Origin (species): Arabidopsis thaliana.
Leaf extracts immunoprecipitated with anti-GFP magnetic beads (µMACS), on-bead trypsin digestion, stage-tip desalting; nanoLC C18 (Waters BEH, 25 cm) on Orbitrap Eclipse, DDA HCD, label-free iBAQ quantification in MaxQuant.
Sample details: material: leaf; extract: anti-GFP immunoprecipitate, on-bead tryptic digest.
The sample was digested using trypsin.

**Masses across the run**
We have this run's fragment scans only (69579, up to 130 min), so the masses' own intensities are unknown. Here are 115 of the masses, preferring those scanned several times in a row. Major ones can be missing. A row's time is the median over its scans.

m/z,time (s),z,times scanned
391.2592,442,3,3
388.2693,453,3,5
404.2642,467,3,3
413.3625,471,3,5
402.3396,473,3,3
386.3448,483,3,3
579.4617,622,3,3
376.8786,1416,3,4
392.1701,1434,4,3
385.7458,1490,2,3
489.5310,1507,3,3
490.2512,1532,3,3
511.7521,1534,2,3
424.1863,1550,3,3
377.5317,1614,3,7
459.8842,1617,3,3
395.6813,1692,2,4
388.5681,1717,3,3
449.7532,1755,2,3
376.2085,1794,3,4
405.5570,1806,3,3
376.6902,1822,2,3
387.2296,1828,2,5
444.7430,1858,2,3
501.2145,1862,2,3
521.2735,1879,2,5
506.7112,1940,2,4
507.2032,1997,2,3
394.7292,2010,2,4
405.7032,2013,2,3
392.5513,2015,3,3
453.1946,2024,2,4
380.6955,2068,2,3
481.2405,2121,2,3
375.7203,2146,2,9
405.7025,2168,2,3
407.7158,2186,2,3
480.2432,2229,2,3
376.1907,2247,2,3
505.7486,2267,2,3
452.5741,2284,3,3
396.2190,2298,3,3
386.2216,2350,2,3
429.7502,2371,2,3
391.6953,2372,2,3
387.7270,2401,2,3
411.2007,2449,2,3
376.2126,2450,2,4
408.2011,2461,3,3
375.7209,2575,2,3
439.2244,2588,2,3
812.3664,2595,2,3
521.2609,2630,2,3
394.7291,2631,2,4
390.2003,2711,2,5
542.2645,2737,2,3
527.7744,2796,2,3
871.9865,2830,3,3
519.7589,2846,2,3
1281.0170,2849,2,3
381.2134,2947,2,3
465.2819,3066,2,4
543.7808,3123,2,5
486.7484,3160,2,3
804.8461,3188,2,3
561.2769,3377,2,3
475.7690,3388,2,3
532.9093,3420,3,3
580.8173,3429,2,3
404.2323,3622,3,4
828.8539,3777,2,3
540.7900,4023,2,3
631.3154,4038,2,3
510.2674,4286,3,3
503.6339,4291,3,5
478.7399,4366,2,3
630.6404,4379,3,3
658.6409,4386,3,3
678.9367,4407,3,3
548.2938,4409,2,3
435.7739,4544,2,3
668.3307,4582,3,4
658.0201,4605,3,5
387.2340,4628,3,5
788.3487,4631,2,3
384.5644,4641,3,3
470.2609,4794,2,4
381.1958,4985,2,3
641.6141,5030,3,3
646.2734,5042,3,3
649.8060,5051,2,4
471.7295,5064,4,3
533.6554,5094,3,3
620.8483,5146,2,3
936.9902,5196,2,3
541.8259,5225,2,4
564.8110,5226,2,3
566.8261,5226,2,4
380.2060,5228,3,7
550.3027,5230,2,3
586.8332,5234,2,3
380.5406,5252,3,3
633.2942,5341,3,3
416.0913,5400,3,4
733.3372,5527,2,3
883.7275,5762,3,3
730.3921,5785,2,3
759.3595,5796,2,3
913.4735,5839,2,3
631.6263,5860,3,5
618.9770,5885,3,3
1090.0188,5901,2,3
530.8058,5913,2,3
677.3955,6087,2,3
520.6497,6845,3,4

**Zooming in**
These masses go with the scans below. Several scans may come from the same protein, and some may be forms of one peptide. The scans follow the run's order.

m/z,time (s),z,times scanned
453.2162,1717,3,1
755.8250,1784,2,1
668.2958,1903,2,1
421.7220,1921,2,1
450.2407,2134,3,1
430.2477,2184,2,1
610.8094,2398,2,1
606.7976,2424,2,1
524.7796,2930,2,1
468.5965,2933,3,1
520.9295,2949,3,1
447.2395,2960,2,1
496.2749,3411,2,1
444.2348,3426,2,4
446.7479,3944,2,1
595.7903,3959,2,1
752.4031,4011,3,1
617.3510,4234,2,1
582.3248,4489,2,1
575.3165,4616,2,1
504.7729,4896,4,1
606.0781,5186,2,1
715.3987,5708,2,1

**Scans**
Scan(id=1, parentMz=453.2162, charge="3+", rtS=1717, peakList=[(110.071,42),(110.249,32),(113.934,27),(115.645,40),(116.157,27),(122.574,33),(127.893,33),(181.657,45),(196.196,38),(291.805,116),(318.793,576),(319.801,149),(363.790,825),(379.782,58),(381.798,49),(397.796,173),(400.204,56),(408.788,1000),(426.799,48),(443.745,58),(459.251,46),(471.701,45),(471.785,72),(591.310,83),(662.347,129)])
Peak annotations: [(662.347, "y6"), (591.310, "y5"), (400.204, "y7++"), (110.071, "imm H"), (122.574, "y2-H2O++")]
Likeliest peptide: QEAETHATEVSR
Assignment confidence: 0.90
Not ruled out: none close

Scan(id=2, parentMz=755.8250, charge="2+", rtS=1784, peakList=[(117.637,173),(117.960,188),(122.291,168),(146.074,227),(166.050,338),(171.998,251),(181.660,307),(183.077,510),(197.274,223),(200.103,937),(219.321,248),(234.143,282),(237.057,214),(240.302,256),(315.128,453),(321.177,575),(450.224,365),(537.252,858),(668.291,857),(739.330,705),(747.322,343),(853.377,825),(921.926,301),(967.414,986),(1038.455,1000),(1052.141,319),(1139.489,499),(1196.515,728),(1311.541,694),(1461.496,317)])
Peak annotations: [(1038.455, "y10"), (967.414, "y9"), (200.103, "b2"), (537.252, "y5"), (668.291, "y6"), (853.377, "y8"), (1196.515, "y12"), (739.330, "y7"), (1311.541, "y13"), (321.177, "y3"), (183.077, "b2-NH3"), (1139.489, "y11"), (315.128, "b3"), (450.224, "y4"), (747.322, "prec-NH3++"), (234.143, "y2")]
Likeliest peptide: AQDGTANNAMSESSK
Assignment confidence: 0.99
Not ruled out: none close

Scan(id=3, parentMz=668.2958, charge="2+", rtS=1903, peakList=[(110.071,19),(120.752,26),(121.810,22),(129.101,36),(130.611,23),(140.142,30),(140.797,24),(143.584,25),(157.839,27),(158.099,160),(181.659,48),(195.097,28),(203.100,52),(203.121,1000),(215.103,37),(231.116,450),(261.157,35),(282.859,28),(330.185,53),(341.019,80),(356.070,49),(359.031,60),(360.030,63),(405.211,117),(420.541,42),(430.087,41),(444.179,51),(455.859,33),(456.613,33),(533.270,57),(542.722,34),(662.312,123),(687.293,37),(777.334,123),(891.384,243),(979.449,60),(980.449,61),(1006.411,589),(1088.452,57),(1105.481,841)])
Peak annotations: [(203.121, "a2"), (1105.481, "y10"), (1006.411, "y9"), (231.116, "b2"), (891.384, "y8"), (662.312, "y6"), (777.334, "y7"), (405.211, "y4"), (1088.452, "y10-NH3"), (533.270, "y5"), (330.185, "b3"), (215.103, "int(VD)"), (129.101, "y1-H2O"), (261.157, "y2")]
Likeliest peptide: MVVDNDEQGSNK
Assignment confidence: 0.99
Not ruled out: none close

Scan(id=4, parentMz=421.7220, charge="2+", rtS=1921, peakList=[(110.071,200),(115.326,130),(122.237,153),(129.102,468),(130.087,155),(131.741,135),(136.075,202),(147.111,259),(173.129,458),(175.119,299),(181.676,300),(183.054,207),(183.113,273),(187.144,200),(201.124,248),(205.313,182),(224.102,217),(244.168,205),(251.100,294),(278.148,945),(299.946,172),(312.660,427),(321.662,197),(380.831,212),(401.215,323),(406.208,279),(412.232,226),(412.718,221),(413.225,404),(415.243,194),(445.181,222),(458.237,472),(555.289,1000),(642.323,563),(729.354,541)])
Peak annotations: [(555.289, "y5"), (278.148, "y5++"), (642.323, "y6"), (729.354, "y7"), (458.237, "y4"), (173.129, "a2"), (312.660, "y6-H2O++"), (401.215, "y3"), (175.119, "y1"), (183.113, "b2-H2O"), (201.124, "b2"), (412.718, "prec-H2O++"), (321.662, "y6++")]
Likeliest peptide: LSSPGPER
Assignment confidence: 0.99
Not ruled out: none close

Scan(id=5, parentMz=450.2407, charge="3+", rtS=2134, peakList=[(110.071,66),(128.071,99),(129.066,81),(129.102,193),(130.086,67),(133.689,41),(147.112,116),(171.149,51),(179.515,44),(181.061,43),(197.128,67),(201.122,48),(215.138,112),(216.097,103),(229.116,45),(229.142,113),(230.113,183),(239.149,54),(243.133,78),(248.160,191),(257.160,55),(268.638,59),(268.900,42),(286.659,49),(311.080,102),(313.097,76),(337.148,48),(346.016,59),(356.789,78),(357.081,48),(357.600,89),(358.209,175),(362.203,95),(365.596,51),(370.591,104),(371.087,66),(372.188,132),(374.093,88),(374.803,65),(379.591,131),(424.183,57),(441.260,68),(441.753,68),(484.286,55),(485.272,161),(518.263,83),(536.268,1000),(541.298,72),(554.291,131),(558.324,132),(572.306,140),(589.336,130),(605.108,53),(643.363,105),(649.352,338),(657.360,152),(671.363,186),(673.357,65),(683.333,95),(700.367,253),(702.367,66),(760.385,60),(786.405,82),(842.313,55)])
Peak annotations: [(536.268, "y5"), (649.352, "y6"), (700.367, "b6"), (129.102, "y1-H2O"), (248.160, "y2"), (485.272, "b4"), (572.306, "b5"), (372.188, "b3"), (554.291, "b5-H2O"), (147.112, "y1"), (216.097, "int(SQ)"), (362.203, "y3"), (683.333, "b6-NH3"), (518.263, "y5-H2O"), (130.086, "y1-NH3"), (760.385, "y7-NH3"), (268.638, "y5++"), (257.160, "b2"), (239.149, "b2-H2O"), (286.659, "b5++"), (201.122, "int(IS)"), (229.116, "int(DI)")]
Likeliest peptide: KQDISQISSNTK
Assignment confidence: 0.99
Not ruled out: none close

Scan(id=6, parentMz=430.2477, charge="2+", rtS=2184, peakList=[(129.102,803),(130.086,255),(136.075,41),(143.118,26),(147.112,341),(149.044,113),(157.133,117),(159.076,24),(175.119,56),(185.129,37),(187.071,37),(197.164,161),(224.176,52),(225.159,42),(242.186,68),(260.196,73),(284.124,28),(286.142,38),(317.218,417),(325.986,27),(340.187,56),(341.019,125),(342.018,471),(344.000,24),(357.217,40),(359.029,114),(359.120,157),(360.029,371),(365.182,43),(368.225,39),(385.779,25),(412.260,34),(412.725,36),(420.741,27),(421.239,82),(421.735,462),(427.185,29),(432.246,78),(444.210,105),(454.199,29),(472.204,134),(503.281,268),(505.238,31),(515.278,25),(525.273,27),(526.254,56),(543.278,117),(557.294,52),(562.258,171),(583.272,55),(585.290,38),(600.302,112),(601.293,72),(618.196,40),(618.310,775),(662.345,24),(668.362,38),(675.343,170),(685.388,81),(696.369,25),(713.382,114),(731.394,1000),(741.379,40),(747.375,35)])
Peak annotations: [(731.394, "y6"), (129.102, "y1-H2O"), (618.310, "y5"), (421.735, "prec-NH3++"), (147.112, "y1"), (503.281, "y4"), (130.086, "y1-NH3"), (359.120, "int(DNE)"), (472.204, "int(LDNE)"), (713.382, "b6"), (600.302, "b5"), (421.239, "prec-H2O++"), (685.388, "a6"), (260.196, "y2"), (242.186, "b2"), (340.187, "b3-NH3"), (583.272, "b5-NH3"), (224.176, "b2-H2O"), (225.159, "b2-NH3"), (357.217, "b3")]
Likeliest peptide: KLDNELK
Assignment confidence: 0.99
Not ruled out: none close

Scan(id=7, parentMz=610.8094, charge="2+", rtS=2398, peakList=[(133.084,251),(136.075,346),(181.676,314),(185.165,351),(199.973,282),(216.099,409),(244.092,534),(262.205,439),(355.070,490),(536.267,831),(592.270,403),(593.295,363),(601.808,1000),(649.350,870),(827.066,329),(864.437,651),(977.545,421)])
Against scan 5, this peptide measures about 128.10 Da lighter. Recurring here: scan 5's y5 and y6. Shifted by that mass: that scan's b3 to 244.092 (b2 here).
Peak annotations: [(601.808, "prec-H2O++"), (649.350, "y6"), (536.267, "y5"), (864.437, "y8"), (244.092, "b2"), (216.099, "a2")]
Likeliest peptide: QDISQISSNTK
Assignment confidence: 0.90
Not ruled out: none close

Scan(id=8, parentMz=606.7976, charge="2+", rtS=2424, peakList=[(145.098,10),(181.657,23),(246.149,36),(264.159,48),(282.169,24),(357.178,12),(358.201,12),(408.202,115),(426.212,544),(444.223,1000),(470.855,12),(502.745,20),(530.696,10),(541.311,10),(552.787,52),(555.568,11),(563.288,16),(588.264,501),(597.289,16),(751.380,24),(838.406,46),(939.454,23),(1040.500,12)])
Peak annotations: [(838.406, "y8"), (751.380, "y7"), (939.454, "y9"), (357.178, "b4-H2O"), (1040.500, "y10"), (145.098, "a2")]
Likeliest peptide: ATTTSTSGSLMR
Assignment confidence: 0.90
Not ruled out: none close

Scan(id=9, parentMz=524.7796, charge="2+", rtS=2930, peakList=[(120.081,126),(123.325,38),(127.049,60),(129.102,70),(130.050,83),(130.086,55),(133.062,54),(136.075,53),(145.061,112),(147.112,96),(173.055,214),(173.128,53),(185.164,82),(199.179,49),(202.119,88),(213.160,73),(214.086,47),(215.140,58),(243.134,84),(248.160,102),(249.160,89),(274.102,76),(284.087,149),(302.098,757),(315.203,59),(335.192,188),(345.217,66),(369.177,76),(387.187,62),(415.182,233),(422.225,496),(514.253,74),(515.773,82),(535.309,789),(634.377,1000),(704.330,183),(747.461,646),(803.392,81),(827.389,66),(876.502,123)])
Peak annotations: [(634.377, "y6"), (535.309, "y5"), (302.098, "b3"), (747.461, "y7"), (422.225, "y4"), (415.182, "b4"), (173.055, "b2"), (335.192, "y3"), (284.087, "b3-H2O"), (876.502, "y8"), (145.061, "a2"), (248.160, "y2"), (147.112, "y1"), (243.134, "int(EL)"), (515.773, "prec-H2O++"), (185.164, "int(LV-CO)"), (274.102, "a3"), (514.253, "b5"), (213.160, "int(LV)"), (129.102, "y1-H2O"), (387.187, "a4"), (215.140, "int(EL-CO)"), (130.086, "y1-NH3")]
Likeliest peptide: DGELVISSTK
Assignment confidence: 0.99
Not ruled out: none close

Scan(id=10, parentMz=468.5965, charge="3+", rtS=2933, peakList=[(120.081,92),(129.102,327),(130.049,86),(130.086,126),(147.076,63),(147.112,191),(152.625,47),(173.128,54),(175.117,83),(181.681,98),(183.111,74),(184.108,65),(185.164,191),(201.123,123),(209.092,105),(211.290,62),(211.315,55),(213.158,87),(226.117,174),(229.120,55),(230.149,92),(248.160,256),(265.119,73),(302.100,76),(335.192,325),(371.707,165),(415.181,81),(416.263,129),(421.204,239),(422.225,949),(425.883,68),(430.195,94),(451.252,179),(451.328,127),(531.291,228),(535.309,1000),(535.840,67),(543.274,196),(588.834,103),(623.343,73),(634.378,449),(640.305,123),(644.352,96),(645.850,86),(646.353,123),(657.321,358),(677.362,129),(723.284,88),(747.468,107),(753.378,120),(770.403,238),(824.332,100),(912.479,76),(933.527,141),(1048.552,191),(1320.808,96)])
Relative to scan 9, this peptide measures about 355.22 Da heavier. The peaks in common include scan 9's y1, y2, y3, y4, y5, y6 and y7. Shifted by that mass: scan 9's b3 to 657.321 (b6 here), b4 to 770.403 (b7 here).
Peak annotations: [(535.309, "y5"), (422.225, "y4"), (634.378, "y6"), (657.321, "b6"), (129.102, "y1-H2O"), (335.192, "y3"), (248.160, "y2"), (770.403, "b7"), (147.112, "y1"), (185.164, "int(LV-CO)"), (1048.552, "y10"), (933.527, "y9"), (130.086, "y1-NH3"), (201.123, "int(IS)"), (646.353, "y12++ 13C"), (753.378, "b7-NH3"), (747.468, "y7"), (430.195, "int(KDGE)"), (230.149, "y2-H2O"), (213.158, "int(LV)"), (645.850, "y12++"), (415.181, "int(DGEL)"), (302.100, "int(DGE)"), (183.111, "int(IS-H2O)"), (173.128, "int(IS-CO)")]
Likeliest peptide: INKDGELVISSTK
Assignment confidence: 0.99
Not ruled out: none close

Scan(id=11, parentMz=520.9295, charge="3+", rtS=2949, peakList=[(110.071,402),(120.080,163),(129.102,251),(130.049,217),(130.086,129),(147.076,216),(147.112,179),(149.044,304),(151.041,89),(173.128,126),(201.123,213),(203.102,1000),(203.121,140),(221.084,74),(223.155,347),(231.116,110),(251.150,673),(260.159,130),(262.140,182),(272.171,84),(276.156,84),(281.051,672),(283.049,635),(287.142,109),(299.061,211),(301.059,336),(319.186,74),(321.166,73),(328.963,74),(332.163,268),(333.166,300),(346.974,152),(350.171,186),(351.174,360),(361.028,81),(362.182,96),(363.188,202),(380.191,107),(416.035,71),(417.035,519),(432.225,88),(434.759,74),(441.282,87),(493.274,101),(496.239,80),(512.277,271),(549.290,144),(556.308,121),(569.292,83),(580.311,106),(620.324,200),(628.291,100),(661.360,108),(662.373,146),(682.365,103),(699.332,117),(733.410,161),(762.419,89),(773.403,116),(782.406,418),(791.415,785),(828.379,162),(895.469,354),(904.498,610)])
Peak annotations: [(129.102, "y1-H2O"), (620.324, "y6"), (350.171, "b7++"), (147.112, "y1"), (828.379, "b8"), (733.410, "y7"), (130.086, "y1-NH3"), (699.332, "b7"), (628.291, "b6"), (276.156, "y2")]
Likeliest peptide: KPSDEAAEISGTVEK
Assignment confidence: 0.90
Not ruled out: none close

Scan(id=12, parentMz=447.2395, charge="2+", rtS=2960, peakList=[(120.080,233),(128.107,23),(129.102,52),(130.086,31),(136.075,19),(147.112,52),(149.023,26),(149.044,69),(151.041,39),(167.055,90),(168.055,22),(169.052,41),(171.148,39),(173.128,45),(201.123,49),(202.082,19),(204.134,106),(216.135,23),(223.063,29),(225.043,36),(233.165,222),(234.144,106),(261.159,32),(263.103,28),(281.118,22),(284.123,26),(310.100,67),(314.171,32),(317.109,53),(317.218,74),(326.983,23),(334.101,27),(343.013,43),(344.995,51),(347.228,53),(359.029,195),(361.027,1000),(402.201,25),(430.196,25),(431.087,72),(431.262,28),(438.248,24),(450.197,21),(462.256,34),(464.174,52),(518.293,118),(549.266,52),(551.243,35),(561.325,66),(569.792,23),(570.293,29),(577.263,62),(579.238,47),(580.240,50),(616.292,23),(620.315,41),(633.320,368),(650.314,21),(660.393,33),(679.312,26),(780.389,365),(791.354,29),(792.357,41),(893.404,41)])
Peak annotations: [(633.320, "y6"), (780.389, "y7"), (120.080, "imm F"), (233.165, "a2"), (518.293, "y5"), (204.134, "y2"), (317.218, "y3"), (577.263, "b5"), (317.109, "int(DSN)"), (549.266, "a5"), (147.112, "y1"), (129.102, "y1-H2O"), (464.174, "int(FDSN)"), (261.159, "b2"), (130.086, "y1-NH3"), (431.262, "y4"), (430.196, "int(DSNI)"), (216.135, "y4++"), (616.292, "y6-NH3")]
Likeliest peptide: IFDSNIGK
Assignment confidence: 0.99
Not ruled out: none close

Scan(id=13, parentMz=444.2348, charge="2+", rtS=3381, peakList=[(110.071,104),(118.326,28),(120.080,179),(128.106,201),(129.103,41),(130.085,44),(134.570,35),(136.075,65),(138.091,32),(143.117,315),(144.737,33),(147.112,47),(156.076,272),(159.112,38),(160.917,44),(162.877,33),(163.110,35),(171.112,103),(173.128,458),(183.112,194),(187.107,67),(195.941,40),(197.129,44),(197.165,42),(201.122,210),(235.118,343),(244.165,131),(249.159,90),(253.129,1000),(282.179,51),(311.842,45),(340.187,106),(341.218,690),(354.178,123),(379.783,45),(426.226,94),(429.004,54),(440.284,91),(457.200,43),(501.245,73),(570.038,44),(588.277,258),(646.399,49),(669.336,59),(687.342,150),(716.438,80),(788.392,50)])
Peak annotations: [(253.129, "y2"), (173.128, "a2"), (235.118, "y2-H2O"), (156.076, "y1"), (588.277, "y5"), (201.122, "b2"), (183.112, "b2-H2O"), (120.080, "imm F"), (687.342, "y6"), (354.178, "y3"), (110.071, "imm H"), (501.245, "y4"), (187.107, "int(VS)"), (669.336, "y6-H2O"), (282.179, "b3-H2O"), (788.392, "y7"), (159.112, "int(VS-CO)")]
Likeliest peptide: VTVSFTPH
Assignment confidence: 0.99
Not ruled out: none close

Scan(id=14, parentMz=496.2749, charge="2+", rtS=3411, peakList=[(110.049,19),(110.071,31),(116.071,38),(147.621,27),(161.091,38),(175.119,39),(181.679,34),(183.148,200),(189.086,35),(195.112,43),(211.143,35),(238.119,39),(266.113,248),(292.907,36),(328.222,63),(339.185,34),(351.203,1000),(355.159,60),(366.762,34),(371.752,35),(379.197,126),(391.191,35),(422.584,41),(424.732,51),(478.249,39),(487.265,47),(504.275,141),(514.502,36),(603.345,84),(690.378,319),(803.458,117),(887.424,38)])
Peak annotations: [(690.378, "y6"), (504.275, "y4"), (803.458, "y7"), (603.345, "y5"), (487.265, "prec-H2O++"), (175.119, "y1"), (161.091, "a2"), (391.191, "y3"), (189.086, "b2")]
Likeliest peptide: STISVLSER
Assignment confidence: 0.99
Not ruled out: none close

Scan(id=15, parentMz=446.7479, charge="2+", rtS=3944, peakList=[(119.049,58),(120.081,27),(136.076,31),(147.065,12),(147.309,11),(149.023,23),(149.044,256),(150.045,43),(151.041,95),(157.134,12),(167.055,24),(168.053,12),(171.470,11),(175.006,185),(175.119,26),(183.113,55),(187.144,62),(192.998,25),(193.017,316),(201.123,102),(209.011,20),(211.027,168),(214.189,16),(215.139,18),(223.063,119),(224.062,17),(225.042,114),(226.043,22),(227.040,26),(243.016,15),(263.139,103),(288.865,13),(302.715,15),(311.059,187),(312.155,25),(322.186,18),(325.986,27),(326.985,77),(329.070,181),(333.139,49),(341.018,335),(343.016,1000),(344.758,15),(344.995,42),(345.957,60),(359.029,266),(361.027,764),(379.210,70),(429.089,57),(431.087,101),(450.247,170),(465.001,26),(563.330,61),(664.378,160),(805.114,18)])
Peak annotations: [(450.247, "y4"), (664.378, "y6"), (201.123, "a2"), (379.210, "y3"), (563.330, "y5"), (120.081, "imm F"), (175.119, "y1"), (312.155, "b3-H2O"), (322.186, "y2")]
Likeliest peptide: EVTLAGFR
Assignment confidence: 0.90
Not ruled out: none close

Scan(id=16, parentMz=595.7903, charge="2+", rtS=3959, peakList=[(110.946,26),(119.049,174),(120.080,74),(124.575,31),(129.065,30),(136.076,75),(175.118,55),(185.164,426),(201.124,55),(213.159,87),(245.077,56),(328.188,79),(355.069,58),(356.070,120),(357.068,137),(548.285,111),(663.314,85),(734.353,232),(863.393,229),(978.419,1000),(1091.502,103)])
Peak annotations: [(978.419, "y8"), (185.164, "a2"), (734.353, "y6"), (863.393, "y7"), (548.285, "y4"), (1091.502, "y9"), (213.159, "b2"), (663.314, "y5"), (328.188, "b3"), (245.077, "int(DE)"), (175.118, "y1")]
Likeliest peptide: VLDEADEMLR
Assignment confidence: 0.99
Not ruled out: none close

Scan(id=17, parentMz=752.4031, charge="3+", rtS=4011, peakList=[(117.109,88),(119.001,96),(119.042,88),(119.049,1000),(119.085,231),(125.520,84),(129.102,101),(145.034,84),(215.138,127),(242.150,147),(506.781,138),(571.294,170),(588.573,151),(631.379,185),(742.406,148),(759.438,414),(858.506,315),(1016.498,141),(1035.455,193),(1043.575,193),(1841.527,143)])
Peak annotations: [(759.438, "y7"), (858.506, "y8"), (1043.575, "y10"), (631.379, "y6"), (571.294, "b10++"), (742.406, "y7-NH3"), (506.781, "b9++"), (129.102, "b2++")]
Likeliest peptide: KKGENVLNEEAGQVQTGNVLK
Assignment confidence: 0.90
Not ruled out: none close

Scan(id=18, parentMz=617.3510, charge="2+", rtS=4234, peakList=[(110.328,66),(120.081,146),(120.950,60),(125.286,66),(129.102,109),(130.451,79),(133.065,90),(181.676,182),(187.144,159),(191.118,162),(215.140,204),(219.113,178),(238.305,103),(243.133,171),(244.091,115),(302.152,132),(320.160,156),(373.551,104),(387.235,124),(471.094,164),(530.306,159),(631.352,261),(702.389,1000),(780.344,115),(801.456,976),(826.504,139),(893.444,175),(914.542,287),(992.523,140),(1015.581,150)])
Peak annotations: [(702.389, "y7"), (801.456, "y8"), (914.542, "y9"), (631.352, "y6"), (215.140, "int(TL)"), (219.113, "b2"), (191.118, "a2"), (187.144, "int(TL-CO)"), (530.306, "y5"), (320.160, "b3"), (1015.581, "y10"), (120.081, "imm F"), (302.152, "b3-H2O")]
Likeliest peptide: FATLVATNVAAR
Assignment confidence: 0.99
Not ruled out: none close

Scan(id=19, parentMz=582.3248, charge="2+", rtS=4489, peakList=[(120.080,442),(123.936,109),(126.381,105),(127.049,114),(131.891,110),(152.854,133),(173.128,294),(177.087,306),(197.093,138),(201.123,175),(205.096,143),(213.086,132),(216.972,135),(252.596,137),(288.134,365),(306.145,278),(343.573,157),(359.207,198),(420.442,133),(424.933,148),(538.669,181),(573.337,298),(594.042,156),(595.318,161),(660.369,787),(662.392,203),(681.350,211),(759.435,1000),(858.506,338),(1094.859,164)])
Peak annotations: [(759.435, "y7"), (660.369, "y6"), (120.080, "imm F"), (288.134, "b3-H2O"), (858.506, "y8"), (573.337, "y5"), (173.128, "int(TV-CO)"), (306.145, "b3"), (201.123, "int(TV)"), (205.096, "b2")]
Likeliest peptide: FGTVVSADVIR
Assignment confidence: 0.99
Not ruled out: none close

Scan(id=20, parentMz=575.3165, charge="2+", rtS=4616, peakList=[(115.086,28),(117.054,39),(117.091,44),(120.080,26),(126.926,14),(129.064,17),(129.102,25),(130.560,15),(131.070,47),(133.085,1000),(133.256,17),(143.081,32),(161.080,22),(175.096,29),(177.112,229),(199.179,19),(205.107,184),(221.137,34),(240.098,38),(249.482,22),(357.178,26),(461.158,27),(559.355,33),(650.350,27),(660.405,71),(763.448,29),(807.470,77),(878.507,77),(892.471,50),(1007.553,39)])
Peak annotations: [(807.470, "y7"), (878.507, "y8"), (660.405, "y6"), (1007.553, "y9"), (559.355, "y5"), (143.081, "b2"), (115.086, "a2"), (120.080, "imm F")]
Likeliest peptide: AAEAFTTIGLR
Assignment confidence: 0.99
Not ruled out: none close

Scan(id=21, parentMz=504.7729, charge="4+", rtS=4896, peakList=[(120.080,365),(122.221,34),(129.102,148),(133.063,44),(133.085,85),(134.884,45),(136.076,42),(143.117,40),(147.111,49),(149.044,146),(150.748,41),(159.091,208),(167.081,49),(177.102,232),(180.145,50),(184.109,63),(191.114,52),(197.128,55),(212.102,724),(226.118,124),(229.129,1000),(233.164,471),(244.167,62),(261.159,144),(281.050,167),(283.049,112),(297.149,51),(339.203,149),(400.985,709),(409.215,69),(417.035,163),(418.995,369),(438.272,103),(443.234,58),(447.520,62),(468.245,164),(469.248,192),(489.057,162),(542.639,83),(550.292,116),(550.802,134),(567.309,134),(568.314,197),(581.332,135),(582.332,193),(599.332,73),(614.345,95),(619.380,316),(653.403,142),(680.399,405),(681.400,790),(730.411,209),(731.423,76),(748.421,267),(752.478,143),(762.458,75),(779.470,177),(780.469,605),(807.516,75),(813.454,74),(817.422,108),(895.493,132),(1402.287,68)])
Peak annotations: [(120.080, "imm F"), (177.102, "a2"), (159.091, "imm W"), (129.102, "y1-H2O"), (550.292, "y10++"), (817.422, "y7"), (614.345, "y11++"), (542.639, "y15+++"), (813.454, "y15++"), (409.215, "y7++"), (244.167, "y2"), (147.111, "y1"), (136.076, "imm Y")]
Likeliest peptide: GFWGLEVKPGKPQAYNPK
Assignment confidence: 0.90
Not ruled out: none close

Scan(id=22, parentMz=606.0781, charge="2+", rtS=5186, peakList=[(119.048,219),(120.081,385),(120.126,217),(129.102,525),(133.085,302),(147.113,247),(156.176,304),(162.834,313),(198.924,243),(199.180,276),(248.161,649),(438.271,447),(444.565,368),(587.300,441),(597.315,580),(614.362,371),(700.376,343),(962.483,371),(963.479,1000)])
Peak annotations: no assignments
Likeliest peptide: no peptide assigned

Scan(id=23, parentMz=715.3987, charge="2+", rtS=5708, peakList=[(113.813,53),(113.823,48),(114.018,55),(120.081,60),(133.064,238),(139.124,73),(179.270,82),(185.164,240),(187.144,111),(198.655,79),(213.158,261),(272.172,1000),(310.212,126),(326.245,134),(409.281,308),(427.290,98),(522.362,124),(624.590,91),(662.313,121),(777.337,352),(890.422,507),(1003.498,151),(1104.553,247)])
Peak annotations: [(272.172, "y2"), (890.422, "y8"), (777.337, "y7"), (409.281, "b4-H2O"), (213.158, "b2"), (1104.553, "y10"), (185.164, "a2"), (1003.498, "y9"), (326.245, "b3"), (522.362, "b5-H2O"), (662.313, "y6"), (427.290, "b4")]
Likeliest peptide: VLLTILDTSSDPR
Assignment confidence: 0.99
Not ruled out: none close

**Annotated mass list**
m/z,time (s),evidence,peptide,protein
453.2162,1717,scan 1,QEAETHATEVSR,SH3P3
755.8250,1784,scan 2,AQDGTANNAMSESSK,FKBP53
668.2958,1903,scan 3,MVVDNDEQGSNK,FKBP53
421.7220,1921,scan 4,LSSPGPER,BCHC2
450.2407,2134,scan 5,KQDISQISSNTK,FKBP53
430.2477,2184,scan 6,KLDNELK,FCP1 homology domain-containing protein (A0A5S9XWC5)
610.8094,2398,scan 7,QDISQISSNTK,FKBP53
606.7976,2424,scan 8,ATTTSTSGSLMR,BCHC2
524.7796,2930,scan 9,DGELVISSTK,Prokaryotic-type class I peptide chain release factors domain-containing protein (A0A178W3I9)
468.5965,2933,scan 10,INKDGELVISSTK,Prokaryotic-type class I peptide chain release factors domain-containing protein (A0A178W3I9)
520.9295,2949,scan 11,KPSDEAAEISGTVEK,FKBP53
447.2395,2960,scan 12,IFDSNIGK,FKBP53
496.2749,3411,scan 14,STISVLSER,IQD2
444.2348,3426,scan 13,VTVSFTPH,At2g19940
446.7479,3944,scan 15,EVTLAGFR,RH7
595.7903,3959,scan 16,VLDEADEMLR,RH7
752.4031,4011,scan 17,KKGENVLNEEAGQVQTGNVLK,FKBP53
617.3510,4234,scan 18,FATLVATNVAAR,RH7
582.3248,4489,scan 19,FGTVVSADVIR,CYP59
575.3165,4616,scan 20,AAEAFTTIGLR,SH3P3
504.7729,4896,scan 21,GFWGLEVKPGKPQAYNPK,FKBP53
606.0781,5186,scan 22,unknown,-
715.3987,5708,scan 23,VLLTILDTSSDPR,VHA-H

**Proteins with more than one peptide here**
- Scans 1 and 20: 2 peptides of SH3 domain-containing protein 3 (SH3P3, Q8L7W0). These scans cover residues 70-80 and 165-176 of its 351 residues.
- Scans 2, 3, 5, 7, 11, 12, 17 and 21: 8 peptides of Peptidyl-prolyl cis-trans isomerase FKBP53 (FKBP53, Q93ZG9). These scans cover residues 2-19, 235-246, 275-322, 339-353 and 406-413 of its 477 residues.
- Scans 4 and 8: 2 peptides of BEACH domain-containing protein C2 (BCHC2, F4IG73). These scans cover residues 109-116 and 2644-2655 of its 3001 residues.
- Scans 9 and 10: 2 peptides of Prokaryotic-type class I peptide chain release factors domain-containing protein (AXX17_At1g56150, A0A178W3I9). These scans cover residues 154-166 of its 236 residues.
- Scans 15, 16 and 18: 3 peptides of DEAD-box ATP-dependent RNA helicase 7 (RH7, Q39189). These scans cover residues 253-262, 386-393 and 397-408 of its 671 residues.